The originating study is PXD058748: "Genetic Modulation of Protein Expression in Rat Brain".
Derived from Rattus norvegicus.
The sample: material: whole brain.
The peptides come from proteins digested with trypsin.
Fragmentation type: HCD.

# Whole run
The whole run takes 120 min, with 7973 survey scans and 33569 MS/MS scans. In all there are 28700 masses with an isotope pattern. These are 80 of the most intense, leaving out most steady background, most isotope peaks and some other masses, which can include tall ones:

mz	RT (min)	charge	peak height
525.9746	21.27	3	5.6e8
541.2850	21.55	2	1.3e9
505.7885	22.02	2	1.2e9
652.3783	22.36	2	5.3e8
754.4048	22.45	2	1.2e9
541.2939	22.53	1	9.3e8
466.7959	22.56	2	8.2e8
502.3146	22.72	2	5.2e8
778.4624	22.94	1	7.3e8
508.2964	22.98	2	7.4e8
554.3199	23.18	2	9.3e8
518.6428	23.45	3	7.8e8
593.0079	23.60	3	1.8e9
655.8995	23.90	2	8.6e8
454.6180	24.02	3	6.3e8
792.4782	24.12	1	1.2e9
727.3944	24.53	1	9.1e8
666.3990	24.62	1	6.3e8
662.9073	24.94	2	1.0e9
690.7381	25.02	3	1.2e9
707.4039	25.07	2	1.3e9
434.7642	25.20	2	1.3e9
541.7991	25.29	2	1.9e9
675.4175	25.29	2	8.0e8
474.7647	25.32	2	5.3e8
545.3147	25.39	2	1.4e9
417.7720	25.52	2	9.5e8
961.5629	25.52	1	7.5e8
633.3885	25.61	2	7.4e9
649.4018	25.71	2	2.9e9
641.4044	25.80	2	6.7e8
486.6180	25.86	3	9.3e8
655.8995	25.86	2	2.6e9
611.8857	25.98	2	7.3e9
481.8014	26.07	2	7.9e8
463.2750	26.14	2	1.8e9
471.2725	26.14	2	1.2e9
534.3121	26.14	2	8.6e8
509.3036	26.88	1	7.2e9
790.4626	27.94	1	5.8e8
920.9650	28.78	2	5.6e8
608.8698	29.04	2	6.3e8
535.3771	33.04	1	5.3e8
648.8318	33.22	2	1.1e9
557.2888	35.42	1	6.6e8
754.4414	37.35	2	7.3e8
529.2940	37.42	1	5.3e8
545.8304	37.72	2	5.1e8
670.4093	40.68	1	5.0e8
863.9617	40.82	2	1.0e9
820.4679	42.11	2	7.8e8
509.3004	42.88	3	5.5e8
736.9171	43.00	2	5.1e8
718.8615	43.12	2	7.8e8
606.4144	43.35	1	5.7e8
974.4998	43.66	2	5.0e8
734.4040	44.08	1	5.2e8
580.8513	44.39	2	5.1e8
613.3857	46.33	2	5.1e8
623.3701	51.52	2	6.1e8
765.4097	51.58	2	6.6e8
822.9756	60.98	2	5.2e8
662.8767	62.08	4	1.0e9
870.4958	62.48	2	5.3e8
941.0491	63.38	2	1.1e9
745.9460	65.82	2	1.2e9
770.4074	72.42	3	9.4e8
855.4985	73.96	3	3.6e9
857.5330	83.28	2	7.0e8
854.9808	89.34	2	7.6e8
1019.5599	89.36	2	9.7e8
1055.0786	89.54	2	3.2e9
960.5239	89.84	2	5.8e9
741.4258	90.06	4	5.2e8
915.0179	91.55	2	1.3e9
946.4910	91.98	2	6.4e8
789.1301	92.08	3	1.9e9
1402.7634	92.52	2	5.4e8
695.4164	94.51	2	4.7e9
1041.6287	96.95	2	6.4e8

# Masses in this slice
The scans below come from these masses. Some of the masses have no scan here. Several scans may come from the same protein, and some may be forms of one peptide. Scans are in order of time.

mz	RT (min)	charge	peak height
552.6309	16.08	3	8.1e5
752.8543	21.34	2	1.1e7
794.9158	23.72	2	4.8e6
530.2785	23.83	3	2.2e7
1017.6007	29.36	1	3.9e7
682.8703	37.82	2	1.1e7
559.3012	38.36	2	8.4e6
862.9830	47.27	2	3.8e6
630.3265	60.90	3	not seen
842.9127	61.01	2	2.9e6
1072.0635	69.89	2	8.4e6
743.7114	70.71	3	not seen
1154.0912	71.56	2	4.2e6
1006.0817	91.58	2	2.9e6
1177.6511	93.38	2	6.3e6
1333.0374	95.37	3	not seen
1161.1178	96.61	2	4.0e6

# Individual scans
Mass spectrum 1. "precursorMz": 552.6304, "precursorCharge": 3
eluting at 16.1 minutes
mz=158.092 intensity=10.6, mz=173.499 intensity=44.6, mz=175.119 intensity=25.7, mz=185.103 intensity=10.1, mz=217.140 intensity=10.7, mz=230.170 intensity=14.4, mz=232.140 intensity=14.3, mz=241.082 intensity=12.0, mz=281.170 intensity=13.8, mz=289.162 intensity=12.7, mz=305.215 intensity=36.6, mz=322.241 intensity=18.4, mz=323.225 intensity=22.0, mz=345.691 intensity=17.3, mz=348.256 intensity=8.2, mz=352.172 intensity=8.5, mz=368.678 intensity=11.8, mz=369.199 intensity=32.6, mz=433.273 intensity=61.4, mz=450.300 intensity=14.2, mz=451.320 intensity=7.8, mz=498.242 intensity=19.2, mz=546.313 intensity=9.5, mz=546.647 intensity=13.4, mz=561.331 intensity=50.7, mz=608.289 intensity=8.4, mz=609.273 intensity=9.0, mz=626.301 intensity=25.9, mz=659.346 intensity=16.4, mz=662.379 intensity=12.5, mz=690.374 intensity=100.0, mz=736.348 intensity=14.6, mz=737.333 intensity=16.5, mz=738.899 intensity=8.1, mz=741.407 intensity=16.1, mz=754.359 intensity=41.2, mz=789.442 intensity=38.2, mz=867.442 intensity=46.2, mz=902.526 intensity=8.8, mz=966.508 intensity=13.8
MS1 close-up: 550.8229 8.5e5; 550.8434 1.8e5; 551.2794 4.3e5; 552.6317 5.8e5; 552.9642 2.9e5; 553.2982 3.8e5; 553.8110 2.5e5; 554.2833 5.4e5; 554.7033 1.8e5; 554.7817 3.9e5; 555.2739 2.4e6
Annotation: 175.119 -> y1 | 232.140 -> y2 | 369.199 -> y3 | 185.103 -> y3 2+ | 498.242 -> y4 | 626.301 -> y5 | 754.359 -> y6 | 867.442 -> y7 | 966.508 -> y8 | 433.273 -> b1 | 561.331 -> b2 | 690.374 -> b3 | 789.442 -> b4 | 902.526 -> b5 | 158.092 -> y1-NH3 | 352.172 -> y3-NH3 | 608.289 -> y5-H2O | 609.273 -> y5-NH3 | 736.348 -> y6-H2O | 737.333 -> y6-NH3 | 368.678 -> y6-H2O 2+ | 662.379 -> a3 | 305.215 -> tag ion
Peptide call: [TMTpro]-QQEVLQQEHGR
Estimated confidence: 99%
Protein: Coiled-coil domain containing 136 (Ccdc136, D4AAR7)

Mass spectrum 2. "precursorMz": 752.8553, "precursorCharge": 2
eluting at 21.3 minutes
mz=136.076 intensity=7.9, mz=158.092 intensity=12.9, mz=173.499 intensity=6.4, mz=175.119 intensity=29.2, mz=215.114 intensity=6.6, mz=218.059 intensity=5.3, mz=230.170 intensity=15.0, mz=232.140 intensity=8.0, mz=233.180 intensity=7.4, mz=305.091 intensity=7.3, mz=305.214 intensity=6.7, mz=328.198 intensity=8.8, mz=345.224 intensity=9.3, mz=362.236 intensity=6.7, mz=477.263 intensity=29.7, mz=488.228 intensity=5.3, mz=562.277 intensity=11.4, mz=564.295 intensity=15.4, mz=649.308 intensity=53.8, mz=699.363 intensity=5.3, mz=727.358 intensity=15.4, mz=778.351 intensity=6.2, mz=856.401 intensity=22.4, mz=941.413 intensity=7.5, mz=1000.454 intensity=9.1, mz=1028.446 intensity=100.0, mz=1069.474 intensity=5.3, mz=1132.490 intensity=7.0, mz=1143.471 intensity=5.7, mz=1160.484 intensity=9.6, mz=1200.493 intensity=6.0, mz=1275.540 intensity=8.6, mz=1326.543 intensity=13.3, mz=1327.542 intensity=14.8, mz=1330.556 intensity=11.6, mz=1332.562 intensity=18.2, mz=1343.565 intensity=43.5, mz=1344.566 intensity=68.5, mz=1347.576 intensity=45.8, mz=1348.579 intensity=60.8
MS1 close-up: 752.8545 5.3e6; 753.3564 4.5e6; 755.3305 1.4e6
Annotation: 175.119 -> y1 | 232.140 -> y2 | 345.224 -> y3 | 562.277 -> y5 | 649.308 -> y6 | 778.351 -> y7 | 941.413 -> y8 | 1028.446 -> y9 | 1143.471 -> y10 | 362.236 -> b1 | 477.263 -> b2 | 564.295 -> b3 | 727.358 -> b4 | 856.401 -> b5 | 1000.454 -> b7 | 1160.484 -> b8 | 158.092 -> y1-NH3 | 215.114 -> y2-NH3 | 328.198 -> y3-NH3 | 488.228 -> y4-NH3 | 699.363 -> a4 | 1132.490 -> a8 | 218.059 -> GC[Carbamidomethyl] internal | 305.091 -> SGC[Carbamidomethyl] internal | 136.076 -> imm Y | 305.214 -> tag ion
Peptide call: [TMTpro]-GDSYESGC[Carbamidomethyl]LGR
Estimated confidence: 99%
Protein: Transmembrane protein 50B, isoform CRA_b (Tmem50b, A6JLG5)

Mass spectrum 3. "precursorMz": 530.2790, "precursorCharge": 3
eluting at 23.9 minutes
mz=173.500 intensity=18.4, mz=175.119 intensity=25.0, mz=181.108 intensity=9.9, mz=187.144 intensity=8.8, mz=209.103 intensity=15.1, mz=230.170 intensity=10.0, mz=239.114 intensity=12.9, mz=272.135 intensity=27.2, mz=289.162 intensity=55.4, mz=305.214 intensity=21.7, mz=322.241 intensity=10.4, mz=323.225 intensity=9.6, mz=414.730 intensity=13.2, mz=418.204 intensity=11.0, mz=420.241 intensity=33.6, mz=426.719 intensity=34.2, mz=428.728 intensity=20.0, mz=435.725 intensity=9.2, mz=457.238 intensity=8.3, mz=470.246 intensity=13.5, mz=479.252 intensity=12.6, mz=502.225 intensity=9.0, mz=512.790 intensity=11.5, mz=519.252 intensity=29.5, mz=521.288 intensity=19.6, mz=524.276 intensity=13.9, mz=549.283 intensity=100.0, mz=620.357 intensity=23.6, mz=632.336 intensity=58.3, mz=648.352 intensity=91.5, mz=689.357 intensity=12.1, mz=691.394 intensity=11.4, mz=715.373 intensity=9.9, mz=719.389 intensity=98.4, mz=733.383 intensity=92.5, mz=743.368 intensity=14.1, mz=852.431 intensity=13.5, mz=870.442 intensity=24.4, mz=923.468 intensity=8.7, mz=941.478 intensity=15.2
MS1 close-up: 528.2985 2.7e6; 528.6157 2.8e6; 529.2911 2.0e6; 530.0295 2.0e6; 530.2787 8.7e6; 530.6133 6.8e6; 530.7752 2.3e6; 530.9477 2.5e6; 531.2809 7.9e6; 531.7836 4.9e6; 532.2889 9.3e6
Annotation: 175.119 -> y1 | 289.162 -> y2 | 418.204 -> y3 | 519.252 -> y4 | 632.336 -> y5 | 733.383 -> y6 | 870.442 -> y7 | 435.725 -> y7 2+ | 941.478 -> y8 | 420.241 -> b1 | 549.283 -> b2 | 648.352 -> b3 | 719.389 -> b4 | 428.728 -> b5 2+ | 479.252 -> b6 2+ | 272.135 -> y2-NH3 | 502.225 -> y4-NH3 | 715.373 -> y6-H2O | 852.431 -> y7-H2O | 426.719 -> y7-H2O 2+ | 923.468 -> y8-H2O | 470.246 -> b6-H2O 2+ | 521.288 -> a2 | 620.357 -> a3 | 691.394 -> a4 | 524.276 -> precursor-H2O 3+ | 181.108 -> AH-CO internal | 209.103 -> AH internal | 239.114 -> HT internal | 305.214 -> tag ion
Peptide call: [TMTpro]-DEVAHTLTENR
Estimated confidence: 99%
Protein: RAC-alpha serine/threonine-protein kinase (Akt1, P47196)

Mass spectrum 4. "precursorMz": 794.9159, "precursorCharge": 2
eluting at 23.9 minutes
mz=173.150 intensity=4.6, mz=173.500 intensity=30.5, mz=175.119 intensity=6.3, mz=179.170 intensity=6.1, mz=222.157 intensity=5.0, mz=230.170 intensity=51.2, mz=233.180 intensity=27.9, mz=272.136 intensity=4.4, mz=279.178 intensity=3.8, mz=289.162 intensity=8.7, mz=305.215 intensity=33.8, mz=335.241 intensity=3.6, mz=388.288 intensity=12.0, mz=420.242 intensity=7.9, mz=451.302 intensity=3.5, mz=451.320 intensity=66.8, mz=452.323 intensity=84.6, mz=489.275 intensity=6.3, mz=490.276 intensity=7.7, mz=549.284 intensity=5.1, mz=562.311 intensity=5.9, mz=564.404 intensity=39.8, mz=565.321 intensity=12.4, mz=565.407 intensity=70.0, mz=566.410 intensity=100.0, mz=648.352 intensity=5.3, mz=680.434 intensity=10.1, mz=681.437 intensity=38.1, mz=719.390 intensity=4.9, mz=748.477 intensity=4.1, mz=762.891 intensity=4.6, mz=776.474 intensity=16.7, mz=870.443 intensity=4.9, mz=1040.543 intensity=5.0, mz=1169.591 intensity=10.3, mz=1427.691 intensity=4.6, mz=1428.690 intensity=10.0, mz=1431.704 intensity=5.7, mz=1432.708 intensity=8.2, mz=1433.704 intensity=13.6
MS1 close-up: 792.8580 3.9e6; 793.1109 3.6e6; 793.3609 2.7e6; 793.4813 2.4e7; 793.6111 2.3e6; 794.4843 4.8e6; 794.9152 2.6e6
Same neutral mass as scan 3, in a different charge state and at about the same time. The peaks in common include scan 3's b1, b2, b3, b4, y1, y2 and y7.
Annotation: 175.119 -> y1 | 289.162 -> y2 | 870.443 -> y7 | 1040.543 -> y9 | 1169.591 -> y10 | 420.242 -> b1 | 549.284 -> b2 | 648.352 -> b3 | 719.390 -> b4 | 272.136 -> y2-NH3 | 305.215 -> tag ion
Peptide call: [TMTpro]-DEVAHTLTENR
Estimated confidence: 90%
Protein: RAC-alpha serine/threonine-protein kinase (Akt1, P47196)

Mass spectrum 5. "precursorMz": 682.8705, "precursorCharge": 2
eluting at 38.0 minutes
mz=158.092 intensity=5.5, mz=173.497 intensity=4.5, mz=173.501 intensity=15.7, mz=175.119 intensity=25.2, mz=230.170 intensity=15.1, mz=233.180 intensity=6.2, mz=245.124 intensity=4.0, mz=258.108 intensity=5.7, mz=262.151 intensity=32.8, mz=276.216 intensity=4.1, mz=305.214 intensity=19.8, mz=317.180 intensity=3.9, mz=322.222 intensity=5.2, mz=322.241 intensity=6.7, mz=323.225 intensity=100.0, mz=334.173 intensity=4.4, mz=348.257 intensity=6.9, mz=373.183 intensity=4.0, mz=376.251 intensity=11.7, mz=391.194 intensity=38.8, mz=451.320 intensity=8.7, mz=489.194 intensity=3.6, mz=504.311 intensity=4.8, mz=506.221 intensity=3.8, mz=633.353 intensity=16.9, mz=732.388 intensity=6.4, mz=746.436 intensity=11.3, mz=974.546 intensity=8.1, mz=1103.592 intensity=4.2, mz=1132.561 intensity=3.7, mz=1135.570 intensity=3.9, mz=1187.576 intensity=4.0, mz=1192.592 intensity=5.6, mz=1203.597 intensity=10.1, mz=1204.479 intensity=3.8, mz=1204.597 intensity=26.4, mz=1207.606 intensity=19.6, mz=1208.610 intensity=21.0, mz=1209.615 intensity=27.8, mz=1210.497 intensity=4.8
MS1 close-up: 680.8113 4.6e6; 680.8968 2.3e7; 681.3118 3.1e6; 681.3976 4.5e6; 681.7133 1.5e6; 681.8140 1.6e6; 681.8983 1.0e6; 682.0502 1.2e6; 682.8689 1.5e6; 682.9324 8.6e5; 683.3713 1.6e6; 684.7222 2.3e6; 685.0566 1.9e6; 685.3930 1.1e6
Annotation: 175.119 -> y1 | 262.151 -> y2 | 391.194 -> y3 | 506.221 -> y4 | 732.388 -> y6 | 376.251 -> b1 | 504.311 -> b2 | 633.353 -> b3 | 746.436 -> b4 | 974.546 -> b6 | 1103.592 -> b7 | 158.092 -> y1-NH3 | 245.124 -> y2-NH3 | 373.183 -> y3-H2O | 489.194 -> y4-NH3 | 348.257 -> a1 | 305.214 -> tag ion
Peptide call: [TMTpro]-AQEILDESR
Estimated confidence: 99%
Protein: Spectrin repeat containing nuclear envelope protein 1 (Syne1, A0ABK0LEP2)

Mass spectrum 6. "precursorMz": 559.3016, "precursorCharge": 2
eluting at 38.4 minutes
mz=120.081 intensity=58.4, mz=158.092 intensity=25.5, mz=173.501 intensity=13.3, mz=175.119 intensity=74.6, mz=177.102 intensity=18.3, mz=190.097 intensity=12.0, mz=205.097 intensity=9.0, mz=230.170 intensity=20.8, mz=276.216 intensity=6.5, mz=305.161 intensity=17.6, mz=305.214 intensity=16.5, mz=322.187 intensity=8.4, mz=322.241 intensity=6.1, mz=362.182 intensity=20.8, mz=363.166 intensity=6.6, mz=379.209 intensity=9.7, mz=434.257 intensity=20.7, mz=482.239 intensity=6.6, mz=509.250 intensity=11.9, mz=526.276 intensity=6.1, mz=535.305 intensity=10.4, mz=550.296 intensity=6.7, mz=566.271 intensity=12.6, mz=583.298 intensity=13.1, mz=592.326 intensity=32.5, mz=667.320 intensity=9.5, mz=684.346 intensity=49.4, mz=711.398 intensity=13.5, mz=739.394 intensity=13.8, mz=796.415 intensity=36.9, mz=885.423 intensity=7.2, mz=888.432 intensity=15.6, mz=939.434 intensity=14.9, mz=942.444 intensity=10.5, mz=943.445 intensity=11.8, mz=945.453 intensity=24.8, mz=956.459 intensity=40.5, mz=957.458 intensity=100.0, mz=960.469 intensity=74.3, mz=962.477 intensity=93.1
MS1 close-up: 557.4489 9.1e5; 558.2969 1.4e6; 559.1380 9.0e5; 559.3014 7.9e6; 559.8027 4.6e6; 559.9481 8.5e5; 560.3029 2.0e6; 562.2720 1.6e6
Annotation: 175.119 -> y1 | 322.187 -> y2 | 379.209 -> y3 | 526.276 -> y4 | 583.298 -> y5 | 684.346 -> y6 | 434.257 -> b1 | 535.305 -> b2 | 592.326 -> b3 | 739.394 -> b4 | 796.415 -> b5 | 158.092 -> y1-NH3 | 305.161 -> y2-NH3 | 362.182 -> y3-NH3 | 509.250 -> y4-NH3 | 566.271 -> y5-NH3 | 667.320 -> y6-NH3 | 711.398 -> a4 | 550.296 -> precursor-H2O 2+ | 177.102 -> GF-CO internal | 205.097 -> GF internal | 363.166 -> TGFG internal | 120.081 -> imm F | 305.214 -> tag ion
Peptide call: [TMTpro]-ETGFGFR
Estimated confidence: 99%
Protein: Membrane-associated guanylate kinase, WW and PDZ domain-containing protein 1 (Magi1, Q4L1J4)

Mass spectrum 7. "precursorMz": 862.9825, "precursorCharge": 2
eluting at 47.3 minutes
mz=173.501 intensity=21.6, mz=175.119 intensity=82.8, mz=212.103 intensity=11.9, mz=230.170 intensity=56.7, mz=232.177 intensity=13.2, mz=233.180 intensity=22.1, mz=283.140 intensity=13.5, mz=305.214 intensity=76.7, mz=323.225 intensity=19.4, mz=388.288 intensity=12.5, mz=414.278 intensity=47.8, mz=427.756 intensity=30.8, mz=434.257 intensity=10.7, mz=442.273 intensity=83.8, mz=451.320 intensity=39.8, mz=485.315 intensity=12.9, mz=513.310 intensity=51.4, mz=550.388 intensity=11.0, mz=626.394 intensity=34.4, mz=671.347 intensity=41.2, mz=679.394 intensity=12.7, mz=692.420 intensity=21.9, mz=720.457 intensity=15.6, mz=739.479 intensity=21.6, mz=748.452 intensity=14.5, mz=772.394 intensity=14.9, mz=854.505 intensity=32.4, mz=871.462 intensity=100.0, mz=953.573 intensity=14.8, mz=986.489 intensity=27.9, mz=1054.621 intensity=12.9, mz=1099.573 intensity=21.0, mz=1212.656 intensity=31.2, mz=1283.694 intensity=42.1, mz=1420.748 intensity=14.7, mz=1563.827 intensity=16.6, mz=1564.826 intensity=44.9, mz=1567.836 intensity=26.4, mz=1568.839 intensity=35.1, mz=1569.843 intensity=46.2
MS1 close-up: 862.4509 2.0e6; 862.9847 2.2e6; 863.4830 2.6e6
Annotation: 175.119 -> y1 | 671.347 -> y6 | 772.394 -> y7 | 871.462 -> y8 | 986.489 -> y9 | 1099.573 -> y10 | 1212.656 -> y11 | 1283.694 -> y12 | 442.273 -> b1 | 513.310 -> b2 | 626.394 -> b3 | 739.479 -> b4 | 854.505 -> b5 | 953.573 -> b6 | 1054.621 -> b7 | 414.278 -> a1 | 485.315 -> a2 | 212.103 -> PN internal | 283.140 -> PNA internal | 305.214 -> tag ion
Peptide call: [TMTpro]-HALLDVTPNAVDR
Estimated confidence: 99%
Protein: Tight junction protein ZO-1 (Tjp1, A0A0G2K2P5)

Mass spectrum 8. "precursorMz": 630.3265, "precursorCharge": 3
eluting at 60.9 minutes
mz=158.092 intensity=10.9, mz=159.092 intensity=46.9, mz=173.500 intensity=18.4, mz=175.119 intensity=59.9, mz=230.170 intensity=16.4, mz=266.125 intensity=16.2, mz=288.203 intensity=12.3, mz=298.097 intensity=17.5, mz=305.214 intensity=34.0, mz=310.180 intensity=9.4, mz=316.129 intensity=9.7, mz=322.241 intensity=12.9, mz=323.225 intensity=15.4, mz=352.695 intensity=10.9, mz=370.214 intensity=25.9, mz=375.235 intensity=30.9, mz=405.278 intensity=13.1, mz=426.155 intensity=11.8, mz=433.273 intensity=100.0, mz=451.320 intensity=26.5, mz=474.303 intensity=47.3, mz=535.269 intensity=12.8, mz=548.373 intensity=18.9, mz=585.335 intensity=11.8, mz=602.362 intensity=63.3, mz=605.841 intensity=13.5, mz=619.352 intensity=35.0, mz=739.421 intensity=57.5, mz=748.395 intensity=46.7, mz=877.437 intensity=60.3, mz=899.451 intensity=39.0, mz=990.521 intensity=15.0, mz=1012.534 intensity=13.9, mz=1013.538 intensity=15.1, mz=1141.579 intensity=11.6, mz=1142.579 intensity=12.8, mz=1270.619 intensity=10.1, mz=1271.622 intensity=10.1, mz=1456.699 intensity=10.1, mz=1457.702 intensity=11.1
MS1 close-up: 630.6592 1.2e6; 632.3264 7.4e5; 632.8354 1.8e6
Annotation: 175.119 -> y1 | 288.203 -> y2 | 375.235 -> y3 | 474.303 -> y4 | 602.362 -> y5 | 739.421 -> y6 | 370.214 -> y6 2+ | 899.451 -> y7 | 1012.534 -> y8 | 1141.579 -> y9 | 1270.619 -> y10 | 1456.699 -> y11 | 433.273 -> b1 | 619.352 -> b2 | 748.395 -> b3 | 877.437 -> b4 | 990.521 -> b5 | 158.092 -> y1-NH3 | 585.335 -> y5-NH3 | 405.278 -> a1 | 266.125 -> HQ internal | 298.097 -> C[Carbamidomethyl]H internal | 316.129 -> WE internal | 426.155 -> C[Carbamidomethyl]HQ internal | 159.092 -> imm W | 305.214 -> tag ion | 1013.538 -> y8 M+1 | 1142.579 -> y9 M+1 | 1271.622 -> y10 M+1 | 1457.702 -> y11 M+1
Peptide call: [TMTpro]-QWEELC[Carbamidomethyl]HQVSLR
Estimated confidence: 99%
Protein: Spectrin repeat containing nuclear envelope protein 1 (Syne1, A0ABK0LEP2)

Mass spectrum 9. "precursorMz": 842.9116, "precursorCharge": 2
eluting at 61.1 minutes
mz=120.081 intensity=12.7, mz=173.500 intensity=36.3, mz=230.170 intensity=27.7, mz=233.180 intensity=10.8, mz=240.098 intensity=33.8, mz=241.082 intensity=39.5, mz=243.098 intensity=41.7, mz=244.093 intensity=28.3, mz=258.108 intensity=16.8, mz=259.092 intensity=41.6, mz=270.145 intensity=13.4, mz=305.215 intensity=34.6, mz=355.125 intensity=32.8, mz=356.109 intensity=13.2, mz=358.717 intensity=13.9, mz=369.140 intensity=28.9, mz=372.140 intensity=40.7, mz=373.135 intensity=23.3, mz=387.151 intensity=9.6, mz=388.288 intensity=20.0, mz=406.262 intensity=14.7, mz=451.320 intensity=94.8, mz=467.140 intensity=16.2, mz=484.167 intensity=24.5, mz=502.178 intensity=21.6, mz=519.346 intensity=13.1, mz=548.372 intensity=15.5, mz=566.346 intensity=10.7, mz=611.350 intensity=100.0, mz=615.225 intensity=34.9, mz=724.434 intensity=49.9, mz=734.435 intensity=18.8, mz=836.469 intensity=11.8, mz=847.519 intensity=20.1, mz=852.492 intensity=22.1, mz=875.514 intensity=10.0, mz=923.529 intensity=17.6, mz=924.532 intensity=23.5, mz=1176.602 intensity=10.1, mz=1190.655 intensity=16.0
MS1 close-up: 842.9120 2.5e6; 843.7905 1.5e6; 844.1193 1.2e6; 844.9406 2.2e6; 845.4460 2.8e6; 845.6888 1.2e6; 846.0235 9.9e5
Annotation: 451.320 -> y1 | 611.350 -> y2 | 724.434 -> y3 | 852.492 -> y4 | 923.529 -> y5 | 243.098 -> b2 | 372.140 -> b3 | 615.225 -> b5 | 355.125 -> EQD-H2O internal | 369.140 -> EEQ-H2O internal | 373.135 -> EQD internal | 387.151 -> EEQ internal | 502.178 -> EEQD internal | 120.081 -> imm F | 305.215 -> tag ion
Peptide call: [Acetyl]-AEEQDFAQLC[Carbamidomethyl]K[TMTpro]
Estimated confidence: 99%
Protein: Kelch-like protein 22 (Klhl22, D3ZZC3)

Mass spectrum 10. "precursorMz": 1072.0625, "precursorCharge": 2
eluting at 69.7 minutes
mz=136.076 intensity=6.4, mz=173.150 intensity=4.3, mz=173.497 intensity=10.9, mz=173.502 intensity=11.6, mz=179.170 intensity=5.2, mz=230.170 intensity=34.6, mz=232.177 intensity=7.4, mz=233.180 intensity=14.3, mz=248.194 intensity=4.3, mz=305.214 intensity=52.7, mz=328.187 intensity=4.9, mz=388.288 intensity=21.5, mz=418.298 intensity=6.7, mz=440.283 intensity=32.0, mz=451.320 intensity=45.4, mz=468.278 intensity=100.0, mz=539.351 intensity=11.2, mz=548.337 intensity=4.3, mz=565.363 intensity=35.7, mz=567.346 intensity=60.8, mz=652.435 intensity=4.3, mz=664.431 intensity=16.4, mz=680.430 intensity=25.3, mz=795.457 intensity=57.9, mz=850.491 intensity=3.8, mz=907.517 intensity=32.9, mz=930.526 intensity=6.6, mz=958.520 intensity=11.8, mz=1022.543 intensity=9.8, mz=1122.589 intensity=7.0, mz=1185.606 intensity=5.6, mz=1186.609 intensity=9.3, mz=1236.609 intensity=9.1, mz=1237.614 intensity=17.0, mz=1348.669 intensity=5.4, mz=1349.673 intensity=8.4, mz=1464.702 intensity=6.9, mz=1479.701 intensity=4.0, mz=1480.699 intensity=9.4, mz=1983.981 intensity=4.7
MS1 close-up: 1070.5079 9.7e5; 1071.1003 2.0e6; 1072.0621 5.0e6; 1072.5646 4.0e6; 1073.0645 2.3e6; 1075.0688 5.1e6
Annotation: 451.320 -> y1 | 565.363 -> y2 | 664.431 -> y3 | 850.491 -> y5 | 907.517 -> y6 | 1022.543 -> y7 | 1185.606 -> y8 | 1348.669 -> y9 | 468.278 -> b1 | 567.346 -> b2 | 680.430 -> b3 | 795.457 -> b4 | 958.520 -> b5 | 1236.609 -> b7 | 1479.701 -> b10 | 548.337 -> y2-NH3 | 440.283 -> a1 | 539.351 -> a2 | 652.435 -> a3 | 930.526 -> a5 | 328.187 -> VID internal | 136.076 -> imm Y | 305.214 -> tag ion | 1349.673 -> y9 M+1
Peptide call: [TMTpro]-YVIDYYDGGEVNK[TMTpro]
Estimated confidence: 99%
Protein: Holocytochrome c-type synthase (Hccs, D3ZL85)

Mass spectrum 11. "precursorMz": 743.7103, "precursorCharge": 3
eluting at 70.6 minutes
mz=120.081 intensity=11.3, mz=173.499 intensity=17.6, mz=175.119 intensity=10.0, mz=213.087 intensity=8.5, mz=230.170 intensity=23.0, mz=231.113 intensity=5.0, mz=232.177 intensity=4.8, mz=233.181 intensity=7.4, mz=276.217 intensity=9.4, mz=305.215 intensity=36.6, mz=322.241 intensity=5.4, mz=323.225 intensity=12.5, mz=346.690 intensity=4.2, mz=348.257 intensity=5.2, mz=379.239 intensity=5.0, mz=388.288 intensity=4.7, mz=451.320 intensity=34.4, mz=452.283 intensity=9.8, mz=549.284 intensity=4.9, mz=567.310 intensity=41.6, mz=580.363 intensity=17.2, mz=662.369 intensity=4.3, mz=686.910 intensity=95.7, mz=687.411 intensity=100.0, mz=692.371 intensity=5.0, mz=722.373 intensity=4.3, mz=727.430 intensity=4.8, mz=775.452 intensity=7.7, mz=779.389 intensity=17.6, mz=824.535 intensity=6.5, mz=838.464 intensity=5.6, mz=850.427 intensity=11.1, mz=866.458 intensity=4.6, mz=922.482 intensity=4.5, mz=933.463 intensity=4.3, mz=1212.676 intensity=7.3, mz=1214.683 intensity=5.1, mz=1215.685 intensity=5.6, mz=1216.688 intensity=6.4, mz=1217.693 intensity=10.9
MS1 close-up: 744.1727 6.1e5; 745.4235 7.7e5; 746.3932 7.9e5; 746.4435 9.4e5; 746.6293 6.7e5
Annotation: 451.320 -> y1 | 580.363 -> y2 | 727.430 -> y3 | 452.283 -> b1 | 567.310 -> b2 | 779.389 -> b4 | 850.427 -> b5 | 838.464 -> y4-H2O | 933.463 -> b6-H2O | 722.373 -> precursor-CH4SO 3+ | 120.081 -> imm F | 305.215 -> tag ion
Peptide call: [TMTpro]-FDPDATQFM[Oxidation]EFEK[TMTpro]
Estimated confidence: 90%
Protein: Sodium channel protein type 1 subunit alpha (Scn1a, P04774)

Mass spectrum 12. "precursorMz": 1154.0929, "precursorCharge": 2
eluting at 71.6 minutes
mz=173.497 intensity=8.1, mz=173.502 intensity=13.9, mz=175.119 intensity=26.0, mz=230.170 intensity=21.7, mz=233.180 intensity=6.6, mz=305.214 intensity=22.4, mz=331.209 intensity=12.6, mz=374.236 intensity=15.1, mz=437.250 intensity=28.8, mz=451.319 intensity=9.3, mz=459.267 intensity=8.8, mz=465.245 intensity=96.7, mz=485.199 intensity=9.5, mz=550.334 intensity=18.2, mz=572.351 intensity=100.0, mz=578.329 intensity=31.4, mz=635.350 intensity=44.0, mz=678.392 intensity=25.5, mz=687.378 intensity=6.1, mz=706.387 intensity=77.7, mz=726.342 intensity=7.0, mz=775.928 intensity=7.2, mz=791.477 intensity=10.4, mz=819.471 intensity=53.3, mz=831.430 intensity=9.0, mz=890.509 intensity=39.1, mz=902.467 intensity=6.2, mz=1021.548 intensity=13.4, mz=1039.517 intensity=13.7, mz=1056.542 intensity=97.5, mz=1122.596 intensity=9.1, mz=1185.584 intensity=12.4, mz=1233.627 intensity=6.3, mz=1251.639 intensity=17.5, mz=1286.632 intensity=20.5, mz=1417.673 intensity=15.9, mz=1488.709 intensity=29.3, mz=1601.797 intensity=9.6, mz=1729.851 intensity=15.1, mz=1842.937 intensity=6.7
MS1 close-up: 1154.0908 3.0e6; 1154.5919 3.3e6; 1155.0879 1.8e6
Annotation: 175.119 -> y1 | 331.209 -> y3 | 459.267 -> y4 | 572.351 -> y5 | 687.378 -> y6 | 831.430 -> y8 | 902.467 -> y9 | 1056.542 -> y11 | 1185.584 -> y12 | 1286.632 -> y13 | 1417.673 -> y14 | 1488.709 -> y15 | 1601.797 -> y16 | 1729.851 -> y18 | 1842.937 -> y19 | 465.245 -> b1 | 578.329 -> b2 | 635.350 -> b3 | 706.387 -> b4 | 819.471 -> b5 | 890.509 -> b6 | 1021.548 -> b7 | 1122.596 -> b8 | 1251.639 -> b9 | 1039.517 -> y11-NH3 | 1233.627 -> b9-H2O | 437.250 -> a1 | 550.334 -> a2 | 678.392 -> a4 | 791.477 -> a5 | 485.199 -> PGAGSD internal | 305.214 -> tag ion
Peptide call: [TMTpro]-C[Carbamidomethyl]IGAIAMTEPGAGSDLQGVR
Estimated confidence: 99%
Protein: Long-chain specific acyl-CoA dehydrogenase, mitochondrial (Acadl, P15650)

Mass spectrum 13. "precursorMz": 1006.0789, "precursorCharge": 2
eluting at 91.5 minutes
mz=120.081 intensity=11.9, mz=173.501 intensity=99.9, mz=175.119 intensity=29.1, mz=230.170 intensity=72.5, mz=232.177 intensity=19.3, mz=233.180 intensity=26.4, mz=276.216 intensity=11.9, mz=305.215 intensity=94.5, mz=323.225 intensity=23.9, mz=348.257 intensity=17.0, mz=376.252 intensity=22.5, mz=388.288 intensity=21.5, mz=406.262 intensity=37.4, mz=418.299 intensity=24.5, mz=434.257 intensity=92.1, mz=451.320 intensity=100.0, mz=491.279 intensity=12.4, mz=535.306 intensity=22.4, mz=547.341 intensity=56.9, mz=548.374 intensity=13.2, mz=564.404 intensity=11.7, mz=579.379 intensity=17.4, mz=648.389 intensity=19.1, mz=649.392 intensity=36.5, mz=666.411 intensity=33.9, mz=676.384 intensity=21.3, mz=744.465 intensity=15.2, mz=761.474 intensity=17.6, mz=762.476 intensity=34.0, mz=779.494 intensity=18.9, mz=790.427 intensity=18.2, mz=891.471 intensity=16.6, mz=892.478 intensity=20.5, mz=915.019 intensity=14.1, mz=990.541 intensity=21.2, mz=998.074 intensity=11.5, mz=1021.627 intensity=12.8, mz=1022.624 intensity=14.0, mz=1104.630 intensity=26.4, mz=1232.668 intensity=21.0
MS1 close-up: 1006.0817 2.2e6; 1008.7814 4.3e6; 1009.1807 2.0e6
Annotation: 451.320 -> y1 | 579.379 -> y2 | 666.411 -> y3 | 779.494 -> y4 | 1021.627 -> y6 | 434.257 -> b1 | 547.341 -> b2 | 676.384 -> b3 | 790.427 -> b4 | 891.471 -> b5 | 990.541 -> b6 | 1232.668 -> b8 | 762.476 -> y4-NH3 | 406.262 -> a1 | 648.389 -> a3 | 305.215 -> tag ion | 1022.624 -> y6 M+1
Peptide call: [TMTpro]-ELENTVLELSQK[TMTpro]
Estimated confidence: 99%
Protein: Golgin subfamily A member 4 (Golga4, Q5U4E6)

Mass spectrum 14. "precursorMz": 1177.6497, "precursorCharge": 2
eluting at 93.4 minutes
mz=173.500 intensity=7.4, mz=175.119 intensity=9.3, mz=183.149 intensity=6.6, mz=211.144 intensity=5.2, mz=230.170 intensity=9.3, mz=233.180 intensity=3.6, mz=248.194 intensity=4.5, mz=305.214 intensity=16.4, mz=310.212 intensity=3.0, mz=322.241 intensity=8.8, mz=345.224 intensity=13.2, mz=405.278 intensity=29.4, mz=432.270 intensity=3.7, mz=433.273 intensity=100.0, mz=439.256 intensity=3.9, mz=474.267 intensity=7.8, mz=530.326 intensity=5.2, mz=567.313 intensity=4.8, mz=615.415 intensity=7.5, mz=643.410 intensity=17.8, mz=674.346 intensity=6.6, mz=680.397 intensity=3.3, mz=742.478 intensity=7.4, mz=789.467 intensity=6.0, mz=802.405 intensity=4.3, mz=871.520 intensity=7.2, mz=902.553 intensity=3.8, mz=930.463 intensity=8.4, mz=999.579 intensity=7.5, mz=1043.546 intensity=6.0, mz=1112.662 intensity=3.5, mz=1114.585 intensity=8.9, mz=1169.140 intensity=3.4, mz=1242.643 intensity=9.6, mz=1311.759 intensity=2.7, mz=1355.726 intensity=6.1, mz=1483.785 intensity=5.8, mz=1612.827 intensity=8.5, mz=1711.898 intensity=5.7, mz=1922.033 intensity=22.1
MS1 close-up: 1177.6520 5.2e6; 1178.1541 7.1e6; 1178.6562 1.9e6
Annotation: 175.119 -> y1 | 345.224 -> y3 | 474.267 -> y4 | 674.346 -> y6 | 802.405 -> y7 | 930.463 -> y8 | 1043.546 -> y9 | 1114.585 -> y10 | 1242.643 -> y11 | 1355.726 -> y12 | 1483.785 -> y13 | 1612.827 -> y14 | 1711.898 -> y15 | 1922.033 -> y17 | 433.273 -> b1 | 530.326 -> b2 | 643.410 -> b3 | 742.478 -> b4 | 871.520 -> b5 | 999.579 -> b6 | 1112.662 -> b7 | 1311.759 -> b9 | 405.278 -> a1 | 615.415 -> a3 | 1169.140 -> precursor-NH3 2+ | 183.149 -> PI-CO internal | 211.144 -> PI internal | 310.212 -> PIV internal | 439.256 -> PIVE internal | 567.313 -> PIVEQ internal | 680.397 -> PIVEQI internal | 305.214 -> tag ion
Peptide call: [TMTpro]-QPIVEQIQAIQQAEEGLR
Estimated confidence: 99%
Protein: Spectrin repeat containing nuclear envelope protein 1 (Syne1, A0ABK0LEP2)

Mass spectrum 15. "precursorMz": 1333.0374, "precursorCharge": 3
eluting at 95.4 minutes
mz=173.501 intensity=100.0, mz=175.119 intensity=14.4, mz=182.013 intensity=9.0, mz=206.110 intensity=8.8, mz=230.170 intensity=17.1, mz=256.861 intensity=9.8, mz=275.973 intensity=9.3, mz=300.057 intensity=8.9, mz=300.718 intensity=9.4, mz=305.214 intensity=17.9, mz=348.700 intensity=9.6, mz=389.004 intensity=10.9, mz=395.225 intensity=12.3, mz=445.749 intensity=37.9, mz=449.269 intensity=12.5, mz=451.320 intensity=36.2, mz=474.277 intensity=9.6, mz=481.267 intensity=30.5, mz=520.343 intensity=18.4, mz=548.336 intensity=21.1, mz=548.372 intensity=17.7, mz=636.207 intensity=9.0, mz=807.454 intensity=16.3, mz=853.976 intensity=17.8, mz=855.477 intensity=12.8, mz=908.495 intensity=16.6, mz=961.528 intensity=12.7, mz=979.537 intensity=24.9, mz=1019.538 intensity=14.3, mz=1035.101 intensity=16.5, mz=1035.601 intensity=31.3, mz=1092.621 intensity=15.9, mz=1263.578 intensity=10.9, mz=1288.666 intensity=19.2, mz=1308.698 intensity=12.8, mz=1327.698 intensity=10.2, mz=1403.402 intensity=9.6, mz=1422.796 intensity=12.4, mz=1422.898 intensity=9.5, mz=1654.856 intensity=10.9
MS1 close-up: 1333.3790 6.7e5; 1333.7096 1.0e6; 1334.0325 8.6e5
Annotation: 175.119 -> y1 | 853.976 -> y12 2+ | 1288.666 -> y22 2+ | 449.269 -> b2 | 548.336 -> b3 | 807.454 -> b6 | 908.495 -> b7 | 979.537 -> b8 | 1092.621 -> b9 | 1308.698 -> b11 | 961.528 -> b8-H2O | 520.343 -> a3 | 305.214 -> tag ion
Peptide call: [TMTpro]-SGVSTATAITDIPSGNLAGSGEAGK[TMTpro]LEEVMQELR
Estimated confidence: 90%
Protein: Coronin (Coro1b, G3V940)

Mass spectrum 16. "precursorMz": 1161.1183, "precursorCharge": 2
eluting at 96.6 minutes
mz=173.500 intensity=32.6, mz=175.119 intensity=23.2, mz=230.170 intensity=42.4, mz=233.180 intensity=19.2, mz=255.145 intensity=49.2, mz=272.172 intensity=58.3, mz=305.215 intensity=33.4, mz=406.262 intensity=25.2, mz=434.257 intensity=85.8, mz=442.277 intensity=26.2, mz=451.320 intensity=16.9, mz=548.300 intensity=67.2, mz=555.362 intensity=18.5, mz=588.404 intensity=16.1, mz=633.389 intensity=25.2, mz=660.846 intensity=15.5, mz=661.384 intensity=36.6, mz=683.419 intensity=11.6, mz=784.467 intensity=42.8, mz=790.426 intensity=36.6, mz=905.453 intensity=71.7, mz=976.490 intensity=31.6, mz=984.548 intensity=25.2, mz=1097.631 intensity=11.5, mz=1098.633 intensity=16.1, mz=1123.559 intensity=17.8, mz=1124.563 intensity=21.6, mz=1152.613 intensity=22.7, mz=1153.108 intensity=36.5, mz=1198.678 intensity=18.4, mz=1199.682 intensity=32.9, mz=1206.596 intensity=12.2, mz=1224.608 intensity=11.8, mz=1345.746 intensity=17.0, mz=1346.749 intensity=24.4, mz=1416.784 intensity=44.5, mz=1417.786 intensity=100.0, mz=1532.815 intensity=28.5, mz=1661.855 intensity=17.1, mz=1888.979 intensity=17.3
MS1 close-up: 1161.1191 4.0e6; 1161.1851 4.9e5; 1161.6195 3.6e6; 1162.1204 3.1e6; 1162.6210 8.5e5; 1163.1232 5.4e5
Annotation: 175.119 -> y1 | 272.172 -> y2 | 442.277 -> y4 | 555.362 -> y5 | 683.419 -> y6 | 784.467 -> y7 | 984.548 -> y9 | 1097.631 -> y10 | 1198.678 -> y11 | 1345.746 -> y12 | 1416.784 -> y13 | 434.257 -> b1 | 548.300 -> b2 | 661.384 -> b3 | 790.426 -> b4 | 905.453 -> b5 | 976.490 -> b6 | 1123.559 -> b7 | 1224.608 -> b8 | 255.145 -> y2-NH3 | 1206.596 -> b8-H2O | 406.262 -> a1 | 633.389 -> a3 | 1152.613 -> precursor-NH3 2+ | 305.215 -> tag ion | 1124.563 -> b7 M+1 | 1153.108 -> precursor-NH3 2+ M+1 | 1346.749 -> y12 M+1
Peptide call: [TMTpro]-ENLEDAFTIAETQLGIPR
Estimated confidence: 99%
Protein: Spectrin repeat containing nuclear envelope protein 1 (Syne1, A0ABK0LEP2)

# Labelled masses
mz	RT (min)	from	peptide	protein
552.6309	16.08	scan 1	[TMTpro]-QQEVLQQEHGR	Ccdc136
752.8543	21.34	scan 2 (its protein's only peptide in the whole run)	[TMTpro]-GDSYESGC[Carbamidomethyl]LGR	Tmem50b (rests on one peptide)
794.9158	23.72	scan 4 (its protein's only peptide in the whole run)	[TMTpro]-DEVAHTLTENR	Akt1 (rests on one peptide)
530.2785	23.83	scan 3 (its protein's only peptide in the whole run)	[TMTpro]-DEVAHTLTENR	Akt1 (rests on one peptide)
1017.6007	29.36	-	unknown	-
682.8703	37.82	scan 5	[TMTpro]-AQEILDESR	Syne1
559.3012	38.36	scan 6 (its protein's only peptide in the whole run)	[TMTpro]-ETGFGFR	Magi1 (rests on one peptide)
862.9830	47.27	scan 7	[TMTpro]-HALLDVTPNAVDR	Tjp1
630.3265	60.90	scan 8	[TMTpro]-QWEELC[Carbamidomethyl]HQVSLR	Syne1
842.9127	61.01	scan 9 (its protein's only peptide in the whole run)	[Acetyl]-AEEQDFAQLC[Carbamidomethyl]K[TMTpro]	Klhl22 (rests on one peptide)
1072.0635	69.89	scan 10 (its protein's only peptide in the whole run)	[TMTpro]-YVIDYYDGGEVNK[TMTpro]	Hccs (rests on one peptide)
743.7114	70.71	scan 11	[TMTpro]-FDPDATQFM[Oxidation]EFEK[TMTpro]	Scn1a
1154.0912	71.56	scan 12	[TMTpro]-C[Carbamidomethyl]IGAIAMTEPGAGSDLQGVR	Acadl
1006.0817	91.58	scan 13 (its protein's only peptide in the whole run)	[TMTpro]-ELENTVLELSQK[TMTpro]	Golga4 (rests on one peptide)
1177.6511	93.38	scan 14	[TMTpro]-QPIVEQIQAIQQAEEGLR	Syne1
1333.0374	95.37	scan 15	[TMTpro]-SGVSTATAITDIPSGNLAGSGEAGK[TMTpro]LEEVMQELR	Coro1b
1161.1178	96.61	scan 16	[TMTpro]-ENLEDAFTIAETQLGIPR	Syne1

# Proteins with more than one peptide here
- Scans 5, 8, 14 and 16: 4 peptides of Spectrin repeat containing nuclear envelope protein 1 (Syne1, A0ABK0LEP2). These scans cover residues 244-261, 3650-3658, 6520-6537 and 7763-7774 of its 8820 residues.